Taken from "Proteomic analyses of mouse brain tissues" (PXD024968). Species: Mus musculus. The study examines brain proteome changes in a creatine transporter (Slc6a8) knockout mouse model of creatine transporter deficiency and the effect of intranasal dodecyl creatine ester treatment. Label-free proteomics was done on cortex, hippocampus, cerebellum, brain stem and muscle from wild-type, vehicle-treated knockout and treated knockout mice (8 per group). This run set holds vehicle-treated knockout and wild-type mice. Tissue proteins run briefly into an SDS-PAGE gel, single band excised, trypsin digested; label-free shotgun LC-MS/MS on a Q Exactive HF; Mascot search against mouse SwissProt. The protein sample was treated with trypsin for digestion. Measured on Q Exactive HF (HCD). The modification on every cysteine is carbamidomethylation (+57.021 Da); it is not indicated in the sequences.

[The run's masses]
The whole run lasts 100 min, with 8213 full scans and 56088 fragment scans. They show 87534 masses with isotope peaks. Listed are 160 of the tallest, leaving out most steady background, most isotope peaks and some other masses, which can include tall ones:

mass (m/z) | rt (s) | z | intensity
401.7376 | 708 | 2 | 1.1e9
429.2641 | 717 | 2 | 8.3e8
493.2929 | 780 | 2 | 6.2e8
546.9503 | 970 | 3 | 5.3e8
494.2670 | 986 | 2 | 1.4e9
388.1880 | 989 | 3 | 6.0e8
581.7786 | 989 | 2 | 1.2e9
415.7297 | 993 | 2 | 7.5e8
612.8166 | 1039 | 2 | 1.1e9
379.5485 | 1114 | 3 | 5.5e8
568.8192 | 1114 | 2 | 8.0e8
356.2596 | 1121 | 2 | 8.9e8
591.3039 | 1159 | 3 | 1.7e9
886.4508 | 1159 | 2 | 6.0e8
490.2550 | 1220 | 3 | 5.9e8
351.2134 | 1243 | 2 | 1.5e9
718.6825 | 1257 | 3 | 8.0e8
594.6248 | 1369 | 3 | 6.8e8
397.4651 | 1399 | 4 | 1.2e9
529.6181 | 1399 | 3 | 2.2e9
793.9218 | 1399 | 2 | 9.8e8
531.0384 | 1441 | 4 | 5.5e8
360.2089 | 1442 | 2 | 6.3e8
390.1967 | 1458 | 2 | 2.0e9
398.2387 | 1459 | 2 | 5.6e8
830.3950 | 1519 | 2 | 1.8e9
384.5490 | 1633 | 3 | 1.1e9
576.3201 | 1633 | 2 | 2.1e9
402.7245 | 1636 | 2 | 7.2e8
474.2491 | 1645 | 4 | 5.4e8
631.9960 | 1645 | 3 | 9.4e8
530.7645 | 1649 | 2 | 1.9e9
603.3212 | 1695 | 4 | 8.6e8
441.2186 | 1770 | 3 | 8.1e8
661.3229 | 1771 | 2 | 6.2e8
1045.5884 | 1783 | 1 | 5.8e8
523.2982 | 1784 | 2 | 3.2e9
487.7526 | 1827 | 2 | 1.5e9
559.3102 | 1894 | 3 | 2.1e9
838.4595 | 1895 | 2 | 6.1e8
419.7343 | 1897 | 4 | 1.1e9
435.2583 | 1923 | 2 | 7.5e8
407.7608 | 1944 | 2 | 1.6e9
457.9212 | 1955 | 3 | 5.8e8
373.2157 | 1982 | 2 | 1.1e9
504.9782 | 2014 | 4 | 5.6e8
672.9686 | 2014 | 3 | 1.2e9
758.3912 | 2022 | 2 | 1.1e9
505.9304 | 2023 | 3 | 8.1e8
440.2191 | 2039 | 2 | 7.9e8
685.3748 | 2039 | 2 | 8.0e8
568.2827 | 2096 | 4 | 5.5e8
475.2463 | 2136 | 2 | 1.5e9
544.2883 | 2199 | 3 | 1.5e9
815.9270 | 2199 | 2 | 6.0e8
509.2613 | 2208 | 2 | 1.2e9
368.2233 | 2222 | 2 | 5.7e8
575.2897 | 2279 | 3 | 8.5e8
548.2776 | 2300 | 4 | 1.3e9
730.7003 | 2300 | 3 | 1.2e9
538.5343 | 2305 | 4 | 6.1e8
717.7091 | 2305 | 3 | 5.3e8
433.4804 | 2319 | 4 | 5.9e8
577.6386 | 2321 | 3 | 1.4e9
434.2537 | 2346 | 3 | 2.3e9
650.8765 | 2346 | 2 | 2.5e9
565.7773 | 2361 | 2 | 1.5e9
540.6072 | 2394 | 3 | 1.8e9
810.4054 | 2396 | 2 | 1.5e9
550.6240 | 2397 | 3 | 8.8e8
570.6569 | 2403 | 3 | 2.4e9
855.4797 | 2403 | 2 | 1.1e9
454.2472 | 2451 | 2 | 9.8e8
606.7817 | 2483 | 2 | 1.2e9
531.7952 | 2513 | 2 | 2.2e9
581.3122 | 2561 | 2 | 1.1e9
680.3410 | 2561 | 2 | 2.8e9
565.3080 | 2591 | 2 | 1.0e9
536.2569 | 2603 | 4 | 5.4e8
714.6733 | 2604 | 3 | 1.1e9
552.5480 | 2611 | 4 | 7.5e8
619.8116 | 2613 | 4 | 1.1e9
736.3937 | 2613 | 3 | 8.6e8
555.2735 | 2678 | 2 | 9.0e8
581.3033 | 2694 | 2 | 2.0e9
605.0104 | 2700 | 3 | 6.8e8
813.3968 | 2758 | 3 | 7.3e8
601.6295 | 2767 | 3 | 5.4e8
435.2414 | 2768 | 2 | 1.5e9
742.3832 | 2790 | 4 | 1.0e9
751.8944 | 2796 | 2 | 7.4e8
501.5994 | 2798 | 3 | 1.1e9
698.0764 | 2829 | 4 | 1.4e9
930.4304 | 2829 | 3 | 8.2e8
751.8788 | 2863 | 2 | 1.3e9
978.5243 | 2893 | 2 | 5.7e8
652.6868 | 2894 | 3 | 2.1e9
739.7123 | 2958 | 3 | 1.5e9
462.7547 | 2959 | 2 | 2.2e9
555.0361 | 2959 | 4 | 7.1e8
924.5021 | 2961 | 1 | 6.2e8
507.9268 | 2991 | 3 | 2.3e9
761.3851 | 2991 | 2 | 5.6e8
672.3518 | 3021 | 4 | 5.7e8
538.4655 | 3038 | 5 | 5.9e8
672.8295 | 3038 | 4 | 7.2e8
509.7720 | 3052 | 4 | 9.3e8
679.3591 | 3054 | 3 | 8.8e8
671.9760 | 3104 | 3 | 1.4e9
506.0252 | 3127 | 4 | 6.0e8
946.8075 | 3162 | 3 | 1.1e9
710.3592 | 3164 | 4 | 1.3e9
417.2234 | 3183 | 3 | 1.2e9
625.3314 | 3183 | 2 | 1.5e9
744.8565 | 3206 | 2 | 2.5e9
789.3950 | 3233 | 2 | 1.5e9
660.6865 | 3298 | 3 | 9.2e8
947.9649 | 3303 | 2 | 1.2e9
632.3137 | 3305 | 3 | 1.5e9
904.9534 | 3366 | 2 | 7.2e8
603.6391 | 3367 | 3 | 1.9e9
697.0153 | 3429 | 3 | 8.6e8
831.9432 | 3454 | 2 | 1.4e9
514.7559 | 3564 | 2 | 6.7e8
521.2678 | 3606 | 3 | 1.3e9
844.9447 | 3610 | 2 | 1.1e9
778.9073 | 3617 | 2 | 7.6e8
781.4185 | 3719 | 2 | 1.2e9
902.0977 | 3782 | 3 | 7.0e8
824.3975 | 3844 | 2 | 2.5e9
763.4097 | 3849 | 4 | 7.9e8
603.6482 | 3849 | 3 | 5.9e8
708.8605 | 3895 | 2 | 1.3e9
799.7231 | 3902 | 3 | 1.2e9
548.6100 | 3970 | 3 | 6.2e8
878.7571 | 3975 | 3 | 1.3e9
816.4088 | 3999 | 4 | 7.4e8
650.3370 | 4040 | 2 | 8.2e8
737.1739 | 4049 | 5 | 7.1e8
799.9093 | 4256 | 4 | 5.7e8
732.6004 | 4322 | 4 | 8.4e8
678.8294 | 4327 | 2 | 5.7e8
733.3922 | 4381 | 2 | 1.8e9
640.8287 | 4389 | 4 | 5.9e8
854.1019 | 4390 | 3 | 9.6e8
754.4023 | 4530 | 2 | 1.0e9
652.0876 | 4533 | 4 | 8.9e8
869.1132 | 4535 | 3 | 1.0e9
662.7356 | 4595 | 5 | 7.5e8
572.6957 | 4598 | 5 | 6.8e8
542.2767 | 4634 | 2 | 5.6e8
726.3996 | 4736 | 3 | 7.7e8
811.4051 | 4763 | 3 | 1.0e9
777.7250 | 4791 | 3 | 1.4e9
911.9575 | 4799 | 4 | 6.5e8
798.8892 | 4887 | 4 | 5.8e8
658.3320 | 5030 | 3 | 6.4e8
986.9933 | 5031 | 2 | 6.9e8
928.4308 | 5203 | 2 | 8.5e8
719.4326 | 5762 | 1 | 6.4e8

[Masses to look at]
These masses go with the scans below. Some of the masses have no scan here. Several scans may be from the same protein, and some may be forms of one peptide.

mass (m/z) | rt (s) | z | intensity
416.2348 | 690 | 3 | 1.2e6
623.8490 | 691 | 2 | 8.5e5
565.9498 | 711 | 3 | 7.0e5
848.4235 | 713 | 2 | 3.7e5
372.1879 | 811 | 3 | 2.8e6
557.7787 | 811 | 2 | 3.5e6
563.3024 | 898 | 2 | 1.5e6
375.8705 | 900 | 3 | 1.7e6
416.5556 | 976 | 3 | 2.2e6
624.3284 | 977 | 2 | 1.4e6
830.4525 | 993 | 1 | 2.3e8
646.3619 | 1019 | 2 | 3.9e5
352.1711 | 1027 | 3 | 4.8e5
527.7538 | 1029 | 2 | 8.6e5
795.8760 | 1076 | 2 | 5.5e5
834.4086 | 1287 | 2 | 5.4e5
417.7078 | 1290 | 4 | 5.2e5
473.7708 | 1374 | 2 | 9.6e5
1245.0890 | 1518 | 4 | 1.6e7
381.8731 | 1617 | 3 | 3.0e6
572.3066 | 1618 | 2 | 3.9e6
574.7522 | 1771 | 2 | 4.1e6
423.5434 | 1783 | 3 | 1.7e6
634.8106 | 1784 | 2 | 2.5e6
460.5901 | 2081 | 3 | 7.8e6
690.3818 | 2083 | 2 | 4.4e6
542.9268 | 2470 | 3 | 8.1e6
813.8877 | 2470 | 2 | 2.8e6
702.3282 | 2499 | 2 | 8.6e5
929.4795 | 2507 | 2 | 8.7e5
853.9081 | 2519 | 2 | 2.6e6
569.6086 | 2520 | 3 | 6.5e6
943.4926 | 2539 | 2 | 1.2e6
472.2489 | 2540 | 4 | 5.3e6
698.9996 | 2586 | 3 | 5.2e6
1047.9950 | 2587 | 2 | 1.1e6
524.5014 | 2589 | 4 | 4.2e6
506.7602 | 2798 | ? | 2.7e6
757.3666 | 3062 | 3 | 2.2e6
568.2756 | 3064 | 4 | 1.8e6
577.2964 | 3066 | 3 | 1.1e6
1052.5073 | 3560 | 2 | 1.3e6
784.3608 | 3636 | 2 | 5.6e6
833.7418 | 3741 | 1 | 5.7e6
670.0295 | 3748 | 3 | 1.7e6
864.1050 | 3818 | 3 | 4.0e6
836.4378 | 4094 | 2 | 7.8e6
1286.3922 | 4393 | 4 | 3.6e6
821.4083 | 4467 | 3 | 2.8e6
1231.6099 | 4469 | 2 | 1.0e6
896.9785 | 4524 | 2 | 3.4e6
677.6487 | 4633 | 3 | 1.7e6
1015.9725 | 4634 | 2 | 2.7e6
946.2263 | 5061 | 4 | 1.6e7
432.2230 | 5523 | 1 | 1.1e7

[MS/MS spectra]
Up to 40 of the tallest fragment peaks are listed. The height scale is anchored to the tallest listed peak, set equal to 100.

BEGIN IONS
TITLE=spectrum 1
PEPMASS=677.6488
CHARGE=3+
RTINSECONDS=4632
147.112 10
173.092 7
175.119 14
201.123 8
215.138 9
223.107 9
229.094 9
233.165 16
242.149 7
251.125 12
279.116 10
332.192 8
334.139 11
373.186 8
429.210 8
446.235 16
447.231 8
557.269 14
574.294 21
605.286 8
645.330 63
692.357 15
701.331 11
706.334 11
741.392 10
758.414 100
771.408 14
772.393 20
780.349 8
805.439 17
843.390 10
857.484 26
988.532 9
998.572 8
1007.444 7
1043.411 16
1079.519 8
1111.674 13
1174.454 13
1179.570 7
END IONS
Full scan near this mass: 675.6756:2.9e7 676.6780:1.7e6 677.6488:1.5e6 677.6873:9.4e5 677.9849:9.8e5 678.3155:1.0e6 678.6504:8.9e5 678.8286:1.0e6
Top candidate: YSTLMDSMNMVLAQNNAK, 90%
From: Nebulin (Neb, A0A571BF58)
Peak labels: y1 = 147.112, y3 = 332.192, y4 = 446.235, y5 = 574.294, y6 = 645.330, y7 = 758.414, y8 = 857.484, b9 = 1043.411, b10 = 1174.454, y2-NH3 = 201.123, y4-NH3 = 429.210, y5-NH3 = 557.269, y7-NH3 = 741.392, b3-H2O = 334.139, a2 = 223.107, internal TL = 215.138, internal NN = 229.094

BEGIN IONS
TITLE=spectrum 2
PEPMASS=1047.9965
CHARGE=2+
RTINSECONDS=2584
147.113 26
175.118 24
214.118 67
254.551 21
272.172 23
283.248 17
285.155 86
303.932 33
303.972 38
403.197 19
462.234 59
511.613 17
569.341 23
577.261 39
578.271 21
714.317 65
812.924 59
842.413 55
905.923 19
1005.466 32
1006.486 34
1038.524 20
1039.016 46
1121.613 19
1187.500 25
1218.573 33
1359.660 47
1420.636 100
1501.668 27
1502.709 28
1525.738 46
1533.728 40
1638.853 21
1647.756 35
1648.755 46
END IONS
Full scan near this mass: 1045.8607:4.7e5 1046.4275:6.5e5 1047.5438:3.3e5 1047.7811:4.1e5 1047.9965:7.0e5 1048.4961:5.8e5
Top candidate: VNAYNLSDNVYKHDWEK, 99%
From: Nebulin (Neb, A0A571BF58)
Peak labels: y1 = 147.113, y3 = 462.234, y4 = 577.261, y5 = 714.317, y6 = 842.413, y7 = 1005.466, y9 = 1218.573, y11 = 1420.636, y12 = 1533.728, y13 = 1647.756, y14²⁺ = 905.923, b2 = 214.118, b3 = 285.155, y13 13C = 1648.755

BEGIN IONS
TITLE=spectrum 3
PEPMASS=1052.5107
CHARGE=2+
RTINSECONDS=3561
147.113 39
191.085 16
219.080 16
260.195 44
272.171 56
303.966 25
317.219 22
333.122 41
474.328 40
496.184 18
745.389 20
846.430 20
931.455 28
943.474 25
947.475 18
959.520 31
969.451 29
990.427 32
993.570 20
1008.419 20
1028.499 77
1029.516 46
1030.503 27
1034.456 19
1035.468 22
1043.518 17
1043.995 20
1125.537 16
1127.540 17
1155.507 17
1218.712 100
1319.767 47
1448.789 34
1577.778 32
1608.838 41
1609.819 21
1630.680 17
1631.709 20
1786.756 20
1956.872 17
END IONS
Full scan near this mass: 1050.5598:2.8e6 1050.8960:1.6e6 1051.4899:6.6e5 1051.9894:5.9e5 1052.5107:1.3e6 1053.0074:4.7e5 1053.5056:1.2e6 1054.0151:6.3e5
Top candidate: SMNYCETPKYQLDTLLK, 99%
From: Nebulin (Neb, A0A571BF58)
Peak labels: y1 = 147.113, y2 = 260.195, y4 = 474.328, y8 = 993.570, y10 = 1218.712, y11 = 1319.767, y12 = 1448.789, y13 = 1608.838, y15²⁺ = 943.474, b2 = 219.080, b3 = 333.122, b4 = 496.184, b13 = 1630.680, a2 = 191.085, p-H2O²⁺ = 1043.518, p-NH3²⁺ = 1043.995, internal PKYQLD = 745.389

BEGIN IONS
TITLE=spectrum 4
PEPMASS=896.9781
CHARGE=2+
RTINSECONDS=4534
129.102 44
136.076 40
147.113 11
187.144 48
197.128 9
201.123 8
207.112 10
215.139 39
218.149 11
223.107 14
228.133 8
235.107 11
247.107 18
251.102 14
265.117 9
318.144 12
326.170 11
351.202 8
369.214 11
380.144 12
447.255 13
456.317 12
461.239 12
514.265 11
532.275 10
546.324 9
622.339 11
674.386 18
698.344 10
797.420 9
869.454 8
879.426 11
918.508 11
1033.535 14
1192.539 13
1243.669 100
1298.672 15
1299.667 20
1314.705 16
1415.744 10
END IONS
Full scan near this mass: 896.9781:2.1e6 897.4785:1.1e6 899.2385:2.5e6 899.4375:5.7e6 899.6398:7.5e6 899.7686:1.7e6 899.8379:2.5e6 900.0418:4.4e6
Top candidate: TIYTAPLDMIQVTQAK, 99%
From: Nebulin (Neb, A0A571BF58)
Peak labels: y1 = 147.113, y2 = 218.149, y4 = 447.255, y5 = 546.324, y6 = 674.386, y8 = 918.508, y9 = 1033.535, y11 = 1243.669, y11²⁺ = 622.339, y12 = 1314.705, y13 = 1415.744, b2 = 215.139, y1-H2O = 129.102, y2-NH3 = 201.123, b2-H2O = 197.128, b4-H2O = 461.239, b5-H2O = 532.275, a2 = 187.144, internal QV = 228.133, internal YT-H2O = 247.107, internal YT = 265.117, internal PLD = 326.170, Imm-Y = 136.076

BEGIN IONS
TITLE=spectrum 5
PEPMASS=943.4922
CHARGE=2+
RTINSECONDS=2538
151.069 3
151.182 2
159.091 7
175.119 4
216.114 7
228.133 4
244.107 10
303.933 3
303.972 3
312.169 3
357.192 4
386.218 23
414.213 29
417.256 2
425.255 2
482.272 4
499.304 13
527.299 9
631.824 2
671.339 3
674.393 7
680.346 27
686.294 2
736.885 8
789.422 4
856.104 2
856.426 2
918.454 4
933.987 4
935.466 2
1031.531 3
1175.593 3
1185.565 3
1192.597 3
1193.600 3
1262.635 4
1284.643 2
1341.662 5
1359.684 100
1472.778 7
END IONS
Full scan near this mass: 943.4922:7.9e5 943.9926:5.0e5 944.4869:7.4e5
Top candidate: GIGWIPSGSLEDEKNKR, 99%
From: Nebulin (Neb, A0A571BF58)
Peak labels: y1 = 175.119, y3 = 417.256, y5 = 674.393, y6 = 789.422, y7 = 918.454, y8 = 1031.531, y10 = 1175.593, y11 = 1262.635, y11²⁺ = 631.824, y12 = 1359.684, y12²⁺ = 680.346, y13 = 1472.778, y13²⁺ = 736.885, b3 = 228.133, b4 = 414.213, b5 = 527.299, b16²⁺ = 856.426, y12-H2O = 1341.662, y12-H2O²⁺ = 671.339, a4 = 386.218, a5 = 499.304, internal GW-CO = 216.114, internal GW = 244.107, internal IGW = 357.192, Imm-W = 159.091

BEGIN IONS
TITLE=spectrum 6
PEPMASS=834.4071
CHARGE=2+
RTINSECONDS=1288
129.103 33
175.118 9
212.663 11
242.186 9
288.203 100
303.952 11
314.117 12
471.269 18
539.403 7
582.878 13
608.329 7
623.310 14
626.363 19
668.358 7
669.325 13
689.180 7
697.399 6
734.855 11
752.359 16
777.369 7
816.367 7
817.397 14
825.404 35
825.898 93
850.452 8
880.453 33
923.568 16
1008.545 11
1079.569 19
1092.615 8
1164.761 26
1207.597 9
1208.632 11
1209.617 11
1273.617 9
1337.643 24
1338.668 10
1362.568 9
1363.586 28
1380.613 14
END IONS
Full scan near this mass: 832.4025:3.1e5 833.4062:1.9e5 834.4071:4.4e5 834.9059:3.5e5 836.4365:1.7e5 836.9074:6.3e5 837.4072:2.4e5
Top candidate: QAMEEAKKEGYDLR, 99%
From: Nebulin (Neb, A0A571BF58)
Peak labels: y1 = 175.118, y2 = 288.203, y5 = 623.310, y6 = 752.359, y7 = 880.453, y8 = 1008.545, y9 = 1079.569, y10 = 1208.632, y11 = 1337.643, y12²⁺ = 734.855, b12 = 1380.613, b3-NH3 = 314.117, b12-NH3 = 1363.586, p-H2O²⁺ = 825.404, p-NH3²⁺ = 825.898

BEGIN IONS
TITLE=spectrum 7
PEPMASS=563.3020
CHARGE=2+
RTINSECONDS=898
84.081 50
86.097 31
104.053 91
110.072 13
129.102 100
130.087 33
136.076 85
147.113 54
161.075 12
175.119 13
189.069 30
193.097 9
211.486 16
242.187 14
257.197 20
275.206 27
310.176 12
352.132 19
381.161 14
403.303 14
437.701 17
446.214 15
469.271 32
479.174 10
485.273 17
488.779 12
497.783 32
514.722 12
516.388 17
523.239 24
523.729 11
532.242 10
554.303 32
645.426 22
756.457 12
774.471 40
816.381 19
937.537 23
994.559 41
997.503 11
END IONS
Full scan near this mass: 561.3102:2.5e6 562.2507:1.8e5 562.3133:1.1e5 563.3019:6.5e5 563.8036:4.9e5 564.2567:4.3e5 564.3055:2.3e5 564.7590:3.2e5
Top candidate: MGYEELKKK, 99%
From: Nebulin (Neb, A0A571BF58)
Peak labels: y1 = 147.113, y2 = 275.206, y3 = 403.303, y4 = 516.388, y5 = 645.426, y6 = 774.471, y7 = 937.537, y7²⁺ = 469.271, y8 = 994.559, y8²⁺ = 497.783, b2 = 189.069, b3 = 352.132, y1-H2O = 129.102, y1-NH3 = 130.087, y2-H2O = 257.197, y6-H2O = 756.457, y8-H2O²⁺ = 488.779, a2 = 161.075, p-H2O²⁺ = 554.303, internal LK = 242.187, internal GYEE = 479.174, Imm-K-NH3 = 84.081, Imm-L/I = 86.097, Imm-M = 104.053, Imm-Y = 136.076

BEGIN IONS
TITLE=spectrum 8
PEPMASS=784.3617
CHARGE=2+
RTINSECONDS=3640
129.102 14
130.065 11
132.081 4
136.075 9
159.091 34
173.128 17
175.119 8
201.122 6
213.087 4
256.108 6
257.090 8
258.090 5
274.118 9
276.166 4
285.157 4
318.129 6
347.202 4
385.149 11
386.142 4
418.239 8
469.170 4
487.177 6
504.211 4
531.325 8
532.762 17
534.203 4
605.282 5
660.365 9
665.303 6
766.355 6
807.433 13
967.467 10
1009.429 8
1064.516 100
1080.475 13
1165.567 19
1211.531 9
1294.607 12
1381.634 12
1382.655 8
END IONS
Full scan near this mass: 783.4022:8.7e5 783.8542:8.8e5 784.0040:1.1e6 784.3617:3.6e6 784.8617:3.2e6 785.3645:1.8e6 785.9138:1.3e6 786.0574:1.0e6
Top candidate: WSETPCFEIATAR, 99%
From: Nebulin (Neb, A0A571BF58)
Peak labels: y1 = 175.119, y3 = 347.202, y4 = 418.239, y5 = 531.325, y6 = 660.365, y7 = 807.433, y8 = 967.467, y9 = 1064.516, y9²⁺ = 532.762, y10 = 1165.567, y11 = 1294.607, y12 = 1381.634, b2 = 274.118, b4 = 504.211, b2-H2O = 256.108, b3-H2O = 385.149, internal PC = 258.090, internal SET = 318.129, internal PCFE = 534.203, Imm-W = 159.091
Another precursor seems to contribute: GLNAMANETPDFMR, 2+, precursor 783.85. Ions: b3 = 285.157, y5 = 665.303, y6 = 766.355, y9 = 1080.475

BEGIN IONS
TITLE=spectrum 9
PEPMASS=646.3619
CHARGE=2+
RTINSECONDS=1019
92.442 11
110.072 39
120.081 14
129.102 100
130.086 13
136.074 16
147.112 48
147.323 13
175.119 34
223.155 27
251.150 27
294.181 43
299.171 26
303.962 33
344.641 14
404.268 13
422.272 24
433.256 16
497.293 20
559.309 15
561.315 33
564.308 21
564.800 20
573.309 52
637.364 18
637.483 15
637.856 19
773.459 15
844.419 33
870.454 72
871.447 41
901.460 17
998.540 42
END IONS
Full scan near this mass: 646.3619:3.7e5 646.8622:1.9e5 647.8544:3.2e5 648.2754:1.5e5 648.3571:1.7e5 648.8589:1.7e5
Top candidate: IYRQPPDKFK, 99%
From: Nebulin (Neb, A0A571BF58)
Peak labels: y1 = 147.112, y2 = 294.181, y3 = 422.272, b3 = 433.256, b4 = 561.315, b7 = 870.454, b8 = 998.540, b9²⁺ = 573.309, y1-H2O = 129.102, y1-NH3 = 130.086, y3-H2O = 404.268, b9-H2O²⁺ = 564.308, b9-NH3²⁺ = 564.800, Imm-F = 120.081, Imm-Y = 136.074

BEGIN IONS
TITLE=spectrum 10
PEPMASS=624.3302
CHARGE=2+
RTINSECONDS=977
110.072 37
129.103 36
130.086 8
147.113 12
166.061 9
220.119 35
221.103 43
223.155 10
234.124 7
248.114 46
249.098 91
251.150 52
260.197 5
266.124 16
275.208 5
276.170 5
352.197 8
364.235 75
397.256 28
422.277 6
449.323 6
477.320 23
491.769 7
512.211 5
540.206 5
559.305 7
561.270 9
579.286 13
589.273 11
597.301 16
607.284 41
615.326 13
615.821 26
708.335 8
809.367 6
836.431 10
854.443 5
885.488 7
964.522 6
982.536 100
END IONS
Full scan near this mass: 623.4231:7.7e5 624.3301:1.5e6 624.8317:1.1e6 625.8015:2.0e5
Top candidate: QHPSTFQFKK, 99%
From: Nebulin (Neb, A0A571BF58)
Peak labels: y1 = 147.113, y2 = 275.208, y3 = 422.277, y7 = 885.488, y8 = 982.536, y8²⁺ = 491.769, b2 = 266.124, y1-H2O = 129.103, y1-NH3 = 130.086, y8-H2O = 964.522, b2-H2O = 248.114, b2-NH3 = 249.098, b7-NH3 = 809.367, p-H2O²⁺ = 615.326, p-NH3²⁺ = 615.821, internal FK = 276.170, internal PSTFQ = 561.270, internal PSTFQF = 708.335, Imm-H = 110.072

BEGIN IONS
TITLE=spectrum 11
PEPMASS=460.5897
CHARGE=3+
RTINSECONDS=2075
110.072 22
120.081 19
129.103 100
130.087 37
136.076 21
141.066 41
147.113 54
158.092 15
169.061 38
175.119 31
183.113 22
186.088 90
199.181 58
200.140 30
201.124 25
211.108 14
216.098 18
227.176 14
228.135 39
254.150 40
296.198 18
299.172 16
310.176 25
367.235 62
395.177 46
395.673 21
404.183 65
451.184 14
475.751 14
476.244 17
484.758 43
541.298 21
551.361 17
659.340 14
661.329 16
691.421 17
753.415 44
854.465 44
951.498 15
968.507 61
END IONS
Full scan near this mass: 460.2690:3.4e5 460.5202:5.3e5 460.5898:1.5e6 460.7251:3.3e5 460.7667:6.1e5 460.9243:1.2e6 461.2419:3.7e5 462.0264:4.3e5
Top candidate: ANLINTSDKLYK, 99%
From: Nebulin (Neb, A0A571BF58)
Peak labels: y1 = 147.113, y2 = 310.176, y4 = 551.361, y6 = 753.415, y7 = 854.465, y8 = 968.507, y8²⁺ = 484.758, y9²⁺ = 541.298, b2 = 186.088, b3 = 299.172, y1-H2O = 129.103, y1-NH3 = 130.087, y8-H2O²⁺ = 475.751, y8-NH3²⁺ = 476.244, b2-NH3 = 169.061, a2 = 158.092, internal LI-CO = 199.181, internal NL-CO = 200.140, internal NT = 216.098, internal LI = 227.176, internal NL = 228.135, Imm-Y = 136.076

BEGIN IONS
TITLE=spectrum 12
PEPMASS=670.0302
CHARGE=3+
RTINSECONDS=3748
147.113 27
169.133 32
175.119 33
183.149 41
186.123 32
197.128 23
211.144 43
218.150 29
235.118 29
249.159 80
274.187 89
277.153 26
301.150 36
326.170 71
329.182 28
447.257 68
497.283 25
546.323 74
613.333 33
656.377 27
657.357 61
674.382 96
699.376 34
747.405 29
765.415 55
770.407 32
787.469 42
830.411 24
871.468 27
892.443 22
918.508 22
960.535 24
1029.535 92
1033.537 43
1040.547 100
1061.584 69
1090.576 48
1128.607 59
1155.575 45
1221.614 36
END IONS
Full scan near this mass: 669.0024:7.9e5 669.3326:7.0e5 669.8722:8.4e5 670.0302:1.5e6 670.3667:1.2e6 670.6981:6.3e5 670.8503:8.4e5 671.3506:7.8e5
Compared with scan 4, this peptide measures about 215.13 Da heavier. Shared peaks include scan 4's y1, y2, y4, y5, y6, y8 and y9.
Top candidate: SKTIYTAPLDMIQVTQAK, 99%
From: Nebulin (Neb, A0A571BF58)
Peak labels: y1 = 147.113, y2 = 218.150, y4 = 447.257, y5 = 546.323, y6 = 674.382, y7 = 787.469, y8 = 918.508, y9 = 1033.537, b7 = 765.415, b10 = 1090.576, b11 = 1221.614, y3-NH3 = 329.182, y6-H2O = 656.377, y6-NH3 = 657.357, y10-H2O = 1128.607, y11-H2O²⁺ = 613.333, y13-H2O²⁺ = 699.376, b7-H2O = 747.405, internal PL-CO = 183.149, internal PL = 211.144, internal IY-CO = 249.159, internal IY = 277.153, internal PLD = 326.170
Another precursor seems to contribute: GKDPLMYFIEK, 2+, precursor 670.85. Ions: b2 = 186.123, b3 = 301.150, y6 = 830.411, y8 = 1040.547, y9 = 1155.575

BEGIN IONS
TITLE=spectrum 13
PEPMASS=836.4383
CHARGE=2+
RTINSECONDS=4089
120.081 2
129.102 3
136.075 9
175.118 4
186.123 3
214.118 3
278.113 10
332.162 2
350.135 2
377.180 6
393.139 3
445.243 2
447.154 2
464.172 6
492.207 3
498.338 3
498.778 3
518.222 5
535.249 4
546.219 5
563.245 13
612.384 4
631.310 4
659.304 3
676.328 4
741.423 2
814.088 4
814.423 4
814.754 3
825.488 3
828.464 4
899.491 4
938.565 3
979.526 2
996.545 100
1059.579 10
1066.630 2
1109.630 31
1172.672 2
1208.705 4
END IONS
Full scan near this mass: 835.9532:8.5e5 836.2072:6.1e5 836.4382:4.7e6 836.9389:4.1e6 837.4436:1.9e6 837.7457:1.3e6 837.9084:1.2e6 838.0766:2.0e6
Top candidate: ADYNVLPASENPLLR, 99%
From: Nebulin (Neb, A0A571BF58)
Peak labels: y1 = 175.118, y4 = 498.338, y5 = 612.384, y6 = 741.423, y8 = 899.491, y9 = 996.545, y9²⁺ = 498.778, y10 = 1109.630, y11 = 1208.705, b3 = 350.135, b4 = 464.172, b5 = 563.245, b6 = 676.328, y9-NH3 = 979.526, b4-NH3 = 447.154, b5-NH3 = 546.219, b6-NH3 = 659.304, a5 = 535.249, internal NV-CO = 186.123, internal NV = 214.118, internal YN = 278.113, internal YNV = 377.180, internal DYN = 393.139, internal DYNV = 492.207, Imm-Y = 136.075

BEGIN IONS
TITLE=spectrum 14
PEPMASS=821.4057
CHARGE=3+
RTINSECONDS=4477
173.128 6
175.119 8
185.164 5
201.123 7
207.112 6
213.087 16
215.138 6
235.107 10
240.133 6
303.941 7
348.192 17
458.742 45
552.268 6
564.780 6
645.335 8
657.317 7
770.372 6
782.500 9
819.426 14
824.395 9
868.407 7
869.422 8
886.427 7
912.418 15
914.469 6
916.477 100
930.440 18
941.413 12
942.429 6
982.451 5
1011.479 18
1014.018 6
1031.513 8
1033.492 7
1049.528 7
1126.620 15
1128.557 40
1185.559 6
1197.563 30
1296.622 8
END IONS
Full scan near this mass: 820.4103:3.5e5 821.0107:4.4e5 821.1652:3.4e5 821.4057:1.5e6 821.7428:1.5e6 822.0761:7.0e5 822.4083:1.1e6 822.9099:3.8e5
Top candidate: GLTEQQTQFTSLPDPPEVEFAK, 90%
From: Nebulin (Neb, A0A571BF58)
Peak labels: y7 = 819.426, y8 = 916.477, y8²⁺ = 458.742, y9 = 1031.513, y10 = 1128.557, y10²⁺ = 564.780, b6 = 657.317, b8 = 886.427, b9 = 1033.492, y2-NH3 = 201.123, y3-NH3 = 348.192, b8-H2O = 868.407, internal PD = 213.087, internal LT = 215.138, internal PPEVE = 552.268

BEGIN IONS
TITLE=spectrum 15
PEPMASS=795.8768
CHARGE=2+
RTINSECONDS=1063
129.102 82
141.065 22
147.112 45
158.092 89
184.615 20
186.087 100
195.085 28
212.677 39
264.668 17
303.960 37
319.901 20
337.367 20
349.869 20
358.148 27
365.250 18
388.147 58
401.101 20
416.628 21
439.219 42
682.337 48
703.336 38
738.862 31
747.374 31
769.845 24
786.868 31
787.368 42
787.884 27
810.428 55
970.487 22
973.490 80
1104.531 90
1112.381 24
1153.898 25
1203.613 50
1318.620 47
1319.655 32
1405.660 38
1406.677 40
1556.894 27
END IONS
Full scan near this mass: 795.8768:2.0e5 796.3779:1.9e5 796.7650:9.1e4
Top candidate: NASDVMYKKDYEK, 99%
From: Nebulin (Neb, A0A571BF58)
Peak labels: y1 = 147.112, y3 = 439.219, y5 = 682.337, y6 = 810.428, y7 = 973.490, y8 = 1104.531, y9 = 1203.613, y10 = 1318.620, y11 = 1405.660, y11²⁺ = 703.336, y12²⁺ = 738.862, b2 = 186.087, b4 = 388.147, y1-H2O = 129.102, a2 = 158.092, p-H2O²⁺ = 786.868, p-NH3²⁺ = 787.368

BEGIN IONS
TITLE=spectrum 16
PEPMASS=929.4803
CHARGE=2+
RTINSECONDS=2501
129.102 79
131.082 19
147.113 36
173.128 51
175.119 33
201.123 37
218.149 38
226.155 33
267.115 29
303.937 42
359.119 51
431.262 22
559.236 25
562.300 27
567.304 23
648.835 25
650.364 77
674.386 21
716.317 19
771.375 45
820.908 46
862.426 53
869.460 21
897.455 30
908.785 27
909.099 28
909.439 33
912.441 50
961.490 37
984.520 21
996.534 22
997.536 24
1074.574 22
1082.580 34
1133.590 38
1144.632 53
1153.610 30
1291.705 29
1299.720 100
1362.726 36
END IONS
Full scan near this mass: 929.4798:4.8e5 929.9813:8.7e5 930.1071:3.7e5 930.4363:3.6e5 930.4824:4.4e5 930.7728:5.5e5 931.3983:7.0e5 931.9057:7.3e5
Top candidate: SLQDDPKLVHYMNVAK, 99%
From: Nebulin (Neb, A0A571BF58)
Peak labels: y1 = 147.113, y2 = 218.149, y4 = 431.262, y5 = 562.300, y7 = 862.426, y8 = 961.490, y9 = 1074.574, y11 = 1299.720, y11²⁺ = 650.364, b2 = 201.123, b5 = 559.236, b8 = 897.455, b9 = 996.534, b10 = 1133.590, b10²⁺ = 567.304, b11²⁺ = 648.835, b13²⁺ = 771.375, b14²⁺ = 820.908, y1-H2O = 129.102, a2 = 173.128, internal PK = 226.155, internal QDD = 359.119, b9 13C = 997.536

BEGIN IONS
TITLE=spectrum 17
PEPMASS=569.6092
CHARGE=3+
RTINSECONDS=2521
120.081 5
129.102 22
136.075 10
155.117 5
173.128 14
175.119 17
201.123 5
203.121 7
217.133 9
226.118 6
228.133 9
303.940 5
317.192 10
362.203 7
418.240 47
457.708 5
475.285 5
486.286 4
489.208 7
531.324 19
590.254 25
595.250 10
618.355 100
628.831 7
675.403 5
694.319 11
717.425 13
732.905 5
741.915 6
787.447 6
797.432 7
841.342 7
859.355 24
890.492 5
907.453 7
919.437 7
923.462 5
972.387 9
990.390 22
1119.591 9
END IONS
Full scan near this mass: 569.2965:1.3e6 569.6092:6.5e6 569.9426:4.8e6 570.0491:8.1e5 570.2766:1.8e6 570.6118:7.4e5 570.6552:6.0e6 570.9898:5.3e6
Top candidate: TSYHTPGDMVSITAAR, 99%
From: Nebulin (Neb, A0A571BF58)
Peak labels: y1 = 175.119, y3 = 317.192, y4 = 418.240, y5 = 531.324, y6 = 618.355, y7 = 717.425, b4 = 489.208, b5 = 590.254, b8 = 859.355, b9 = 990.390, b8-H2O = 841.342, b9-H2O = 972.387, internal SI-CO = 173.128, internal SI = 201.123, Imm-Y = 136.075

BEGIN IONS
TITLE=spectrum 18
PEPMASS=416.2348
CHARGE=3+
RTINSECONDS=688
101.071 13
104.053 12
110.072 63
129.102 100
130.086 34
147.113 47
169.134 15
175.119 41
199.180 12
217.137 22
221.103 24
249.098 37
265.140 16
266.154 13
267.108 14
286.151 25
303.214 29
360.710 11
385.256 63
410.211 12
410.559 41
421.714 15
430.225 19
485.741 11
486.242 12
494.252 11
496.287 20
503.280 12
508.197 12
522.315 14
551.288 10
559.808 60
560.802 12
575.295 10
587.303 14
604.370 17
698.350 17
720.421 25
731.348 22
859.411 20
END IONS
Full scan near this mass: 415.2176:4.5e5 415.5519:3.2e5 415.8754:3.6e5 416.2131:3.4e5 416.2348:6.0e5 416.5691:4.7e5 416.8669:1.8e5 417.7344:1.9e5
Top candidate: KYRQPADQLK, 99%
From: Nebulin (Neb, A0A571BF58)
Peak labels: y1 = 147.113, y4 = 503.280, y9²⁺ = 559.808, b7²⁺ = 430.225, b8²⁺ = 494.252, y1-H2O = 129.102, y1-NH3 = 130.086, y9-NH3²⁺ = 551.288, b7-NH3²⁺ = 421.714, b8-NH3²⁺ = 485.741, p-NH3³⁺ = 410.559, Imm-Q = 101.071, b8-NH3²⁺ 13C = 486.242

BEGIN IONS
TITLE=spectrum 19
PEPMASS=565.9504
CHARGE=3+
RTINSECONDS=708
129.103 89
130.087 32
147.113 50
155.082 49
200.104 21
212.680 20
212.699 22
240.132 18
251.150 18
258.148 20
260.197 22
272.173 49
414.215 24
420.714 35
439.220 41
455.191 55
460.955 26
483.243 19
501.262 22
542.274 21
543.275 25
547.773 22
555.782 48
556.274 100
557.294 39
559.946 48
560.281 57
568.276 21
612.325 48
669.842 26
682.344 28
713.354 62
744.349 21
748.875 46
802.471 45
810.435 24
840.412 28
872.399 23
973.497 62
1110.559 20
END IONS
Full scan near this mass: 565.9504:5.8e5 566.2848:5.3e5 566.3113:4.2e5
Top candidate: QAASDIHYKKDYEK, 99%
From: Nebulin (Neb, A0A571BF58)
Peak labels: y1 = 147.113, y3 = 439.220, y5 = 682.344, y6 = 810.435, y7 = 973.497, y8 = 1110.559, y8²⁺ = 555.782, y9²⁺ = 612.325, y10²⁺ = 669.842, y11²⁺ = 713.354, y12²⁺ = 748.875, b2 = 200.104, y1-H2O = 129.103, y1-NH3 = 130.087, y2-H2O = 258.148, b5-H2O = 455.191, b6-H2O = 568.276, p-H2O³⁺ = 559.946, p-NH3³⁺ = 560.281, internal IH = 251.150, internal IHY = 414.215

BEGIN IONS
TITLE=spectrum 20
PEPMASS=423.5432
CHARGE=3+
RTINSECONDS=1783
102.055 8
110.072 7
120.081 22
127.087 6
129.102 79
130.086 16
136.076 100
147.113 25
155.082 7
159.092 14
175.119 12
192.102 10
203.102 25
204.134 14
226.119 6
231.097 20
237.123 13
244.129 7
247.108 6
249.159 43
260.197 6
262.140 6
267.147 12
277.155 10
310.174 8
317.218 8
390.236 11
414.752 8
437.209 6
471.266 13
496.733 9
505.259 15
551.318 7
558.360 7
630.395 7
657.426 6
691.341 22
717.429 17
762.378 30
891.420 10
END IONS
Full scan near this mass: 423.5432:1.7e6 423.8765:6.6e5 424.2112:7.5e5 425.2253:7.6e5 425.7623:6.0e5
Top candidate: LYTEAWDKDK, 99%
From: Nebulin (Neb, A0A571BF58)
Peak labels: y1 = 147.113, y2 = 262.140, y3 = 390.236, y4 = 505.259, y5 = 691.341, y6 = 762.378, y7 = 891.420, y8²⁺ = 496.733, b2 = 277.155, y1-H2O = 129.102, y1-NH3 = 130.086, y2-H2O = 244.129, y7-H2O²⁺ = 437.209, a2 = 249.159, internal TE-CO = 203.102, internal TE = 231.097, Imm-E = 102.055, Imm-Y = 136.076, Imm-W = 159.092

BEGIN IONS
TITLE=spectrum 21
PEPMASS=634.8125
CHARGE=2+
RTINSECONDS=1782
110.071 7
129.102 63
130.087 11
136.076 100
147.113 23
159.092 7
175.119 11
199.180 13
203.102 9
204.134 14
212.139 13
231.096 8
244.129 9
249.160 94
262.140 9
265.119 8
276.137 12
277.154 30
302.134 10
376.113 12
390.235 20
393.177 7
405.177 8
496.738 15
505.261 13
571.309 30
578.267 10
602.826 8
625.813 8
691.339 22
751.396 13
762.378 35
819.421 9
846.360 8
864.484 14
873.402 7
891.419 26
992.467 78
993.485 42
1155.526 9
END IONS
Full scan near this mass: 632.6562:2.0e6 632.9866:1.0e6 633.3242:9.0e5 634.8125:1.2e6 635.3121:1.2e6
Same neutral mass as scan 20, at another charge and at about the same time. Recurring here: that scan's y1, y2, y3, y4, y5, y6, y7 and y8²⁺.
Top candidate: LYTEAWDKDK, 99%
From: Nebulin (Neb, A0A571BF58)
Peak labels: y1 = 147.113, y2 = 262.140, y3 = 390.235, y4 = 505.261, y5 = 691.339, y6 = 762.378, y7 = 891.419, y8 = 992.467, y8²⁺ = 496.738, y9 = 1155.526, y9²⁺ = 578.267, b2 = 277.154, y1-H2O = 129.102, y1-NH3 = 130.087, y2-H2O = 244.129, y7-H2O = 873.402, a2 = 249.160, internal TE-CO = 203.102, internal TE = 231.096, internal YT = 265.119, internal TEA = 302.134, Imm-Y = 136.076, Imm-W = 159.092

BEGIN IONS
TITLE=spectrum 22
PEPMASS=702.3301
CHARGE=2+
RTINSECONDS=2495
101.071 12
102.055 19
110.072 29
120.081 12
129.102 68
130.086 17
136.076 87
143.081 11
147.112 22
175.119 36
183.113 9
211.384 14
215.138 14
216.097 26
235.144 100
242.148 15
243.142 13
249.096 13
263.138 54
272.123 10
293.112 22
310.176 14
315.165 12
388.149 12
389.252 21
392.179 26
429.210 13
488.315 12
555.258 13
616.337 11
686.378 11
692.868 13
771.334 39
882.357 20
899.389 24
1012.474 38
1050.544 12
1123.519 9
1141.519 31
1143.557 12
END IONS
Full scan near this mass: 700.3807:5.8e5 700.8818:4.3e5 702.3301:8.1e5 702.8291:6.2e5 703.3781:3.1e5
Top candidate: VYELQSENMYK, 99%
From: Nebulin (Neb, A0A571BF58)
Peak labels: y1 = 147.112, y2 = 310.176, y4 = 555.258, y6 = 771.334, y7 = 899.389, y8 = 1012.474, y9 = 1141.519, b2 = 263.138, b3 = 392.179, y1-H2O = 129.102, y1-NH3 = 130.086, y7-NH3 = 882.357, a2 = 235.144, internal QS = 216.097, internal LQ = 242.148, internal YE = 293.112, Imm-Q = 101.071, Imm-E = 102.055, Imm-Y = 136.076

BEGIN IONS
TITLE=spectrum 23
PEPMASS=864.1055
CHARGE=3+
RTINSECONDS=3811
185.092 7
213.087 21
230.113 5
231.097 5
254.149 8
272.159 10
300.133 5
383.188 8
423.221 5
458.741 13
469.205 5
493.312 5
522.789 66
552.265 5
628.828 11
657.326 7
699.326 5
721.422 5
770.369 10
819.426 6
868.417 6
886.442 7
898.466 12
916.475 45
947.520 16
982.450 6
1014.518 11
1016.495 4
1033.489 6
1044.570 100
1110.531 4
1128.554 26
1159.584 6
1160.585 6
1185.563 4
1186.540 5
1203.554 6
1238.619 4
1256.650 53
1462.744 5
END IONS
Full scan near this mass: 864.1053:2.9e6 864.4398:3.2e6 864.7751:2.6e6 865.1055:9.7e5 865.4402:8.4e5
Against scan 14, this peptide measures about 128.10 Da heavier. Recurring here: scan 14's b9. Moved by the same mass, divided by the ion's charge: scan 14's y7 to 947.520 (y8 here), y8 to 1044.570 (y9 here), y8²⁺ to 522.789 (y9²⁺ here), y10 to 1256.650 (y11 here), y10²⁺ to 628.828 (y11²⁺ here).
Top candidate: GLTEQQTQFTSLPDPPEVEFAKK, 90%
From: Nebulin (Neb, A0A571BF58)
Peak labels: y4 = 493.312, y6 = 721.422, y8 = 947.520, y9 = 1044.570, y9²⁺ = 522.789, y11 = 1256.650, y11²⁺ = 628.828, b3 = 272.159, b9 = 1033.489, b3-H2O = 254.149, b4-H2O = 383.188, b8-H2O = 868.417, b11-H2O = 1203.554, internal PD-CO = 185.092, internal PD = 213.087, internal QT = 230.113, internal TE = 231.097, internal LPDP = 423.221, internal PPEVE = 552.265

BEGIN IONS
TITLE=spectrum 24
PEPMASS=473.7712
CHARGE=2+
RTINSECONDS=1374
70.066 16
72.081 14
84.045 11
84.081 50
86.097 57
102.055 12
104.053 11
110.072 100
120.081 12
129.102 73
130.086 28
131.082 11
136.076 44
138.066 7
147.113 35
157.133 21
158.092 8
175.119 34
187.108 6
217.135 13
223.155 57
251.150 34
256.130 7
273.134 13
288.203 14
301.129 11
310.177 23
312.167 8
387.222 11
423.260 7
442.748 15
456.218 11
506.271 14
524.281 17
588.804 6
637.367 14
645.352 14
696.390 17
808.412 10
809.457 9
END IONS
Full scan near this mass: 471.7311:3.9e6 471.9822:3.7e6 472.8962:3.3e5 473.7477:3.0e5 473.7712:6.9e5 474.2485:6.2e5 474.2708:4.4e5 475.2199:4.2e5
Top candidate: HISSVLYK, 99%
From: a variant or close relative of Nebulin (Neb, A0A571BF58)
Peak labels: y1 = 147.113, y2 = 310.177, y3 = 423.260, y6 = 696.390, b2 = 251.150, b5 = 524.281, b6 = 637.367, y1-H2O = 129.102, y1-NH3 = 130.086, b5-H2O = 506.271, a2 = 223.155, internal SV = 187.108, internal ISSV = 387.222, Imm-V = 72.081, Imm-K-NH3 = 84.081, Imm-L/I = 86.097, Imm-H = 110.072, Imm-Y = 136.076

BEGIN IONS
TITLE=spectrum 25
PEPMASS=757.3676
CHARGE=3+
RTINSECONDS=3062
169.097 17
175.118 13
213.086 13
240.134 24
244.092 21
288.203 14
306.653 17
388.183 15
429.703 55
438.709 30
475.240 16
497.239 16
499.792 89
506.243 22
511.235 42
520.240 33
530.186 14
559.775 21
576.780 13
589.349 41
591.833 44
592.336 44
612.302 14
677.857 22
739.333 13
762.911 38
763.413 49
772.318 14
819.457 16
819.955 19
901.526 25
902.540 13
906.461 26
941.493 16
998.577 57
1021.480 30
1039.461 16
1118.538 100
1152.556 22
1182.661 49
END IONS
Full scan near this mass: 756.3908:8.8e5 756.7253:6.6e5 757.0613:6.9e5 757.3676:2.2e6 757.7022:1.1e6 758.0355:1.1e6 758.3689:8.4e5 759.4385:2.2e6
Top candidate: HSLHHYTYLPDAMDLELSK, 99%
From: Nebulin (Neb, A0A571BF58)
Peak labels: y5 = 589.349, y8 = 906.461, y9 = 1021.480, y10 = 1118.538, y10²⁺ = 559.775, b4 = 475.240, b5 = 612.302, b5²⁺ = 306.653, b6²⁺ = 388.183, b7²⁺ = 438.709, b8 = 1039.461, b8²⁺ = 520.240, b9 = 1152.556, b9²⁺ = 576.780, b7-H2O²⁺ = 429.703, b8-H2O²⁺ = 511.235, internal PD = 213.086

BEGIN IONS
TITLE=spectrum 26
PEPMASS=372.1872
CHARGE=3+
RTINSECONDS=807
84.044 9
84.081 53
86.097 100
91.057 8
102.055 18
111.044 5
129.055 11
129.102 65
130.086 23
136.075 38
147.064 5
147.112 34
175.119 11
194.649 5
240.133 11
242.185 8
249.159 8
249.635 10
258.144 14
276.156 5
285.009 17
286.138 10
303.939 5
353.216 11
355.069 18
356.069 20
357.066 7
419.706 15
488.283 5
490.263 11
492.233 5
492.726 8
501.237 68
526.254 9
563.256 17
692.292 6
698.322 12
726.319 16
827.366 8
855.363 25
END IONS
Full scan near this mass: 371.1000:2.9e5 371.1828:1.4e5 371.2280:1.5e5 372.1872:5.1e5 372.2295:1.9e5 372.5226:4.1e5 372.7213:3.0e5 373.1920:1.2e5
Top candidate: LYRENYEK, 99%
From: Nebulin (Neb, A0A571BF58)
Peak labels: y1 = 147.112, y2 = 276.156, y6²⁺ = 419.706, y7²⁺ = 501.237, y1-H2O = 129.102, y1-NH3 = 130.086, y2-H2O = 258.144, y7-H2O²⁺ = 492.233, y7-NH3²⁺ = 492.726, a2 = 249.159, internal YREN = 563.256, Imm-E-H2O = 84.044, Imm-K-NH3 = 84.081, Imm-L/I = 86.097, Imm-E = 102.055, Imm-Y = 136.075

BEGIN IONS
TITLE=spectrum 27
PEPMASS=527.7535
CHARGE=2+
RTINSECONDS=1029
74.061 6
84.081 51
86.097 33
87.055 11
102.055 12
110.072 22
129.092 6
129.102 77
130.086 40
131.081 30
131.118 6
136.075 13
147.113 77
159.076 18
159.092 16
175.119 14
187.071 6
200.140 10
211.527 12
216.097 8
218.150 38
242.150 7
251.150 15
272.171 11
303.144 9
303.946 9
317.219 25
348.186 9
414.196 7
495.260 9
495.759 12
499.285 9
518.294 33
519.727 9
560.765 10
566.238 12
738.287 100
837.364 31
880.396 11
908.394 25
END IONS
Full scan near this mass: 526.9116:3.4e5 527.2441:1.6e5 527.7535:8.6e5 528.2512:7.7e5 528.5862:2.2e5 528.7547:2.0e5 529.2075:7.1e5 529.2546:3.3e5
Top candidate: YRMDGDVAK, 99%
From: Nebulin (Neb, A0A571BF58)
Peak labels: y1 = 147.113, y2 = 218.150, y3 = 317.219, b4 = 566.238, b6 = 738.287, b7 = 837.364, b8 = 908.394, y1-H2O = 129.102, y1-NH3 = 130.086, y2-H2O = 200.140, b2-NH3 = 303.144, a8 = 880.396, Imm-K-NH3 = 84.081, Imm-Y = 136.075

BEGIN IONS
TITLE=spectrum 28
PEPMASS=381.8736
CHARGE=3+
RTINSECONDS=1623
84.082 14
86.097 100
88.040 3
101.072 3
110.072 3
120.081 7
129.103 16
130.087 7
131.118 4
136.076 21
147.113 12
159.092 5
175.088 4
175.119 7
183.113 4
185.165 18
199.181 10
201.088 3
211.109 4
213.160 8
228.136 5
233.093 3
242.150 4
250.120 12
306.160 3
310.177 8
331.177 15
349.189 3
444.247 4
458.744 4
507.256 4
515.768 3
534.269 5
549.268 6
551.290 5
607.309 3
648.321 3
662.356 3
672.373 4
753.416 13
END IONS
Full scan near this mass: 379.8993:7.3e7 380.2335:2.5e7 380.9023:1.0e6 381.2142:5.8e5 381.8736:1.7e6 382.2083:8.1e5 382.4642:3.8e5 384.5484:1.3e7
Top candidate: INYSDKLYK, 99%
From: Nebulin (Neb, A0A571BF58)
Peak labels: y1 = 147.113, y2 = 310.177, y6 = 753.416, y7²⁺ = 458.744, y8²⁺ = 515.768, b2 = 228.136, y1-H2O = 129.103, y1-NH3 = 130.087, y8-NH3²⁺ = 507.256, b2-NH3 = 211.109, internal SDKL = 444.247, Imm-K-NH3 = 84.082, Imm-L/I = 86.097, Imm-D = 88.040, Imm-Y = 136.076

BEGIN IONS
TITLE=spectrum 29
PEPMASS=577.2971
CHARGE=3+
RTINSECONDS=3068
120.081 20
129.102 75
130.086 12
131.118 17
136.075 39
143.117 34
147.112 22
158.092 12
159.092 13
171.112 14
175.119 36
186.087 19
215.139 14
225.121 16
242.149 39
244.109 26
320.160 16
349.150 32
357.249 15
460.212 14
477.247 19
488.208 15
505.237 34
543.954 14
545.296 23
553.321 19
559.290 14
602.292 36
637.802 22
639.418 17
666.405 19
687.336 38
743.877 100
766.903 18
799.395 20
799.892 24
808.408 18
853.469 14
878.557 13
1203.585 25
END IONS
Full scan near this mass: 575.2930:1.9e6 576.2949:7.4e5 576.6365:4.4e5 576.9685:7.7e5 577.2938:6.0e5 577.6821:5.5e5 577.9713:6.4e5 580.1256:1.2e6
Top candidate: GIGWIPSGSLEDEKNK, 60%
From: Nebulin (Neb, A0A571BF58), if the peptide is right
Peak labels: y1 = 147.112, y11 = 1203.585, y11²⁺ = 602.292, b2 = 171.112, y1-H2O = 129.102, y1-NH3 = 130.086, a2 = 143.117, Imm-W = 159.092

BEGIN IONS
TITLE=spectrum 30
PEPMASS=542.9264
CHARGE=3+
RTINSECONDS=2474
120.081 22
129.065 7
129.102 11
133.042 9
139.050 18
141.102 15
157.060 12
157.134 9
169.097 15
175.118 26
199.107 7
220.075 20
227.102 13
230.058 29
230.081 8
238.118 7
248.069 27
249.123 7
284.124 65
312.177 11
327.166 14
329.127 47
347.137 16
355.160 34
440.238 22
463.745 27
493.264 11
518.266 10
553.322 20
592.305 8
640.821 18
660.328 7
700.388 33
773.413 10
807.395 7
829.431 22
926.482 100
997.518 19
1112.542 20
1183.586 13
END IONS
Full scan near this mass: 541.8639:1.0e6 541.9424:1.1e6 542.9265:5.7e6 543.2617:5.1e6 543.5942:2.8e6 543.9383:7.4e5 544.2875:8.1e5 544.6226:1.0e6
Top candidate: CSVPADAPEFIQHR, 99%
From: Nebulin (Neb, A0A571BF58)
Peak labels: y1 = 175.118, y2 = 312.177, y3 = 440.238, y4 = 553.322, y5 = 700.388, y6 = 829.431, y7 = 926.482, y7²⁺ = 463.745, y8 = 997.518, y9 = 1112.542, y10 = 1183.586, y11²⁺ = 640.821, b2 = 248.069, b3 = 347.137, b2-H2O = 230.058, b3-H2O = 329.127, a1 = 133.042, a2 = 220.075, internal PA-CO = 141.102, internal PA = 169.097, internal PE-CO = 199.107, internal PE = 227.102, internal PAD = 284.124, internal PADA = 355.160, Imm-F = 120.081

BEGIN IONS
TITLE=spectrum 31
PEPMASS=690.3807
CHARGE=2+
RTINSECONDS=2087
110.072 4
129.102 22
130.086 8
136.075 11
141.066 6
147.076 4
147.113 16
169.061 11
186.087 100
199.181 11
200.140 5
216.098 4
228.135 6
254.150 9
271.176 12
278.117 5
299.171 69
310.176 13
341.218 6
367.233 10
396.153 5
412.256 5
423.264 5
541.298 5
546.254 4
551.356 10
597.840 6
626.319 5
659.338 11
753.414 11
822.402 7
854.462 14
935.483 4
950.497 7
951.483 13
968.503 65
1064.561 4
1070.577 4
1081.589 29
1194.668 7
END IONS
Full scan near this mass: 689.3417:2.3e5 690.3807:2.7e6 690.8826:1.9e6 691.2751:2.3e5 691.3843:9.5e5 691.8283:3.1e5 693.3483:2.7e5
Same neutral mass as scan 11, in a different charge state and at about the same time. Recurring here: that scan's b3, y1, y2, y4, y6, y7, y8 and y9²⁺.
Top candidate: ANLINTSDKLYK, 99%
From: Nebulin (Neb, A0A571BF58)
Peak labels: y1 = 147.113, y2 = 310.176, y3 = 423.264, y4 = 551.356, y6 = 753.414, y7 = 854.462, y8 = 968.503, y9 = 1081.589, y9²⁺ = 541.298, y10 = 1194.668, y10²⁺ = 597.840, b2 = 186.087, b3 = 299.171, b4 = 412.256, b10 = 1070.577, y1-H2O = 129.102, y1-NH3 = 130.086, y8-H2O = 950.497, y8-NH3 = 951.483, y9-NH3 = 1064.561, b2-NH3 = 169.061, a3 = 271.176, internal NL-CO = 200.140, internal NT = 216.098, internal NL = 228.135, internal NLI = 341.218, Imm-Y = 136.075

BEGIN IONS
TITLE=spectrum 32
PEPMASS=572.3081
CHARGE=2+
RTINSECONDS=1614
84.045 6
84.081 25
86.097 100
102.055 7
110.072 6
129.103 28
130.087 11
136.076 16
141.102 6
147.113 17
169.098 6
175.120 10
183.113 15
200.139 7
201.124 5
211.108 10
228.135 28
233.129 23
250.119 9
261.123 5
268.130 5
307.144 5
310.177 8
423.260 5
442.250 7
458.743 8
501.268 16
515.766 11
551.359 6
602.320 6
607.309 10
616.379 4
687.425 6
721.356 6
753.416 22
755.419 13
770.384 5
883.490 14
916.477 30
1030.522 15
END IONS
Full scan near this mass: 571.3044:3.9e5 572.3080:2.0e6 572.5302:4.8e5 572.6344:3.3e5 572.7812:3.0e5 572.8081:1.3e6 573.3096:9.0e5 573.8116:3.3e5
Same neutral mass as scan 28, at another charge and at about the same time. Shared peaks include scan 28's b2, y1, y2, y6, y7²⁺ and y8²⁺.
Top candidate: INYSDKLYK, 99%
From: Nebulin (Neb, A0A571BF58)
Peak labels: y1 = 147.113, y2 = 310.177, y3 = 423.260, y4 = 551.359, y6 = 753.416, y7 = 916.477, y7²⁺ = 458.743, y8 = 1030.522, y8²⁺ = 515.766, b2 = 228.135, b6 = 721.356, y1-H2O = 129.103, y1-NH3 = 130.087, b2-NH3 = 211.108, a2 = 200.139, Imm-K-NH3 = 84.081, Imm-L/I = 86.097, Imm-Y = 136.076

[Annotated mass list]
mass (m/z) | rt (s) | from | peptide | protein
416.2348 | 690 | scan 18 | KYRQPADQLK | Neb
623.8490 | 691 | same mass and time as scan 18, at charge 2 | KYRQPADQLK | Neb
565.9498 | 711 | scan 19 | QAASDIHYKKDYEK | Neb
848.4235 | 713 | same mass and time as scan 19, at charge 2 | QAASDIHYKKDYEK | Neb
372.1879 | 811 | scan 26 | LYRENYEK | Neb
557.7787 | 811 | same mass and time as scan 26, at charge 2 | LYRENYEK | Neb
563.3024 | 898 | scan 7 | MGYEELKKK | Neb
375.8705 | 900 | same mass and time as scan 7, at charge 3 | MGYEELKKK | Neb
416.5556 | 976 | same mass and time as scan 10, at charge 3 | QHPSTFQFKK | Neb
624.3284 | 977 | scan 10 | QHPSTFQFKK | Neb
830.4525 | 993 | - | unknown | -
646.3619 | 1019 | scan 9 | IYRQPPDKFK | Neb
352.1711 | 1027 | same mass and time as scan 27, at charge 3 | YRMDGDVAK | Neb
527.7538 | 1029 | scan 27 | YRMDGDVAK | Neb
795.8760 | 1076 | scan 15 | NASDVMYKKDYEK | Neb
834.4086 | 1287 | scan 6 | QAMEEAKKEGYDLR | Neb
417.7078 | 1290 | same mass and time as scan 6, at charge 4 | QAMEEAKKEGYDLR | Neb
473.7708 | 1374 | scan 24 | HISSVLYK | a variant or close relative of Neb
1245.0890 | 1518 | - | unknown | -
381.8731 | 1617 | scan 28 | INYSDKLYK | Neb
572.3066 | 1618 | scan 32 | INYSDKLYK | Neb
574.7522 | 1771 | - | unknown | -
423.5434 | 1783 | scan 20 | LYTEAWDKDK | Neb
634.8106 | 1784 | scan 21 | LYTEAWDKDK | Neb
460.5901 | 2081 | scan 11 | ANLINTSDKLYK | Neb
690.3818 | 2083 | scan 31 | ANLINTSDKLYK | Neb
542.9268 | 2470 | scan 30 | CSVPADAPEFIQHR | Neb
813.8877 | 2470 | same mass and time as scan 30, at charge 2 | CSVPADAPEFIQHR | Neb
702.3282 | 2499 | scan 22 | VYELQSENMYK | Neb
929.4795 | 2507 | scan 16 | SLQDDPKLVHYMNVAK | Neb
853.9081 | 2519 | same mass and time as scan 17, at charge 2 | TSYHTPGDMVSITAAR | Neb
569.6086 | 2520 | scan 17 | TSYHTPGDMVSITAAR | Neb
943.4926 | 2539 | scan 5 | GIGWIPSGSLEDEKNKR | Neb
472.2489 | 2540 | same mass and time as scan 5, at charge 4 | GIGWIPSGSLEDEKNKR | Neb
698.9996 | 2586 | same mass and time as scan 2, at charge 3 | VNAYNLSDNVYKHDWEK | Neb
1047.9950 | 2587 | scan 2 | VNAYNLSDNVYKHDWEK | Neb
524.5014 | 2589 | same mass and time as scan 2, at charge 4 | VNAYNLSDNVYKHDWEK | Neb
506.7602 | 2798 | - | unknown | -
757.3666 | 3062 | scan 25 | HSLHHYTYLPDAMDLELSK | Neb
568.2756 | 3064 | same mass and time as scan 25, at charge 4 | HSLHHYTYLPDAMDLELSK | Neb
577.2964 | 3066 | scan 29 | GIGWIPSGSLEDEKNK (uncertain) | Neb, if the peptide is right
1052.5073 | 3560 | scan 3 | SMNYCETPKYQLDTLLK | Neb
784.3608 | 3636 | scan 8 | WSETPCFEIATAR | Neb
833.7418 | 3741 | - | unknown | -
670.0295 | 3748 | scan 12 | SKTIYTAPLDMIQVTQAK | Neb
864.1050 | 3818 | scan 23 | GLTEQQTQFTSLPDPPEVEFAKK | Neb
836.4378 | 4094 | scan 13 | ADYNVLPASENPLLR | Neb
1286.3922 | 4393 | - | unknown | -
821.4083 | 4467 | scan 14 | GLTEQQTQFTSLPDPPEVEFAK | Neb
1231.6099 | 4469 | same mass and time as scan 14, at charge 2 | GLTEQQTQFTSLPDPPEVEFAK | Neb
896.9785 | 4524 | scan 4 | TIYTAPLDMIQVTQAK | Neb
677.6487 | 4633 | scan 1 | YSTLMDSMNMVLAQNNAK | Neb
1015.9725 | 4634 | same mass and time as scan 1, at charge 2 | YSTLMDSMNMVLAQNNAK | Neb
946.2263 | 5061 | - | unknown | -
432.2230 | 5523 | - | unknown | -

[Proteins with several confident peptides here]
- Scans 1, 2, 3, 4, 5, 6, 7, 8, 9, 10, 11, 12, 13, 14, 15, 16, 17, 18, 19, 20, 21, 22, 23, 24, 25, 26, 27, 28, 30, 31 and 32: 28 peptides of Nebulin (Neb, A0A571BF58) or of its close relatives. Scan 29 may belong here too.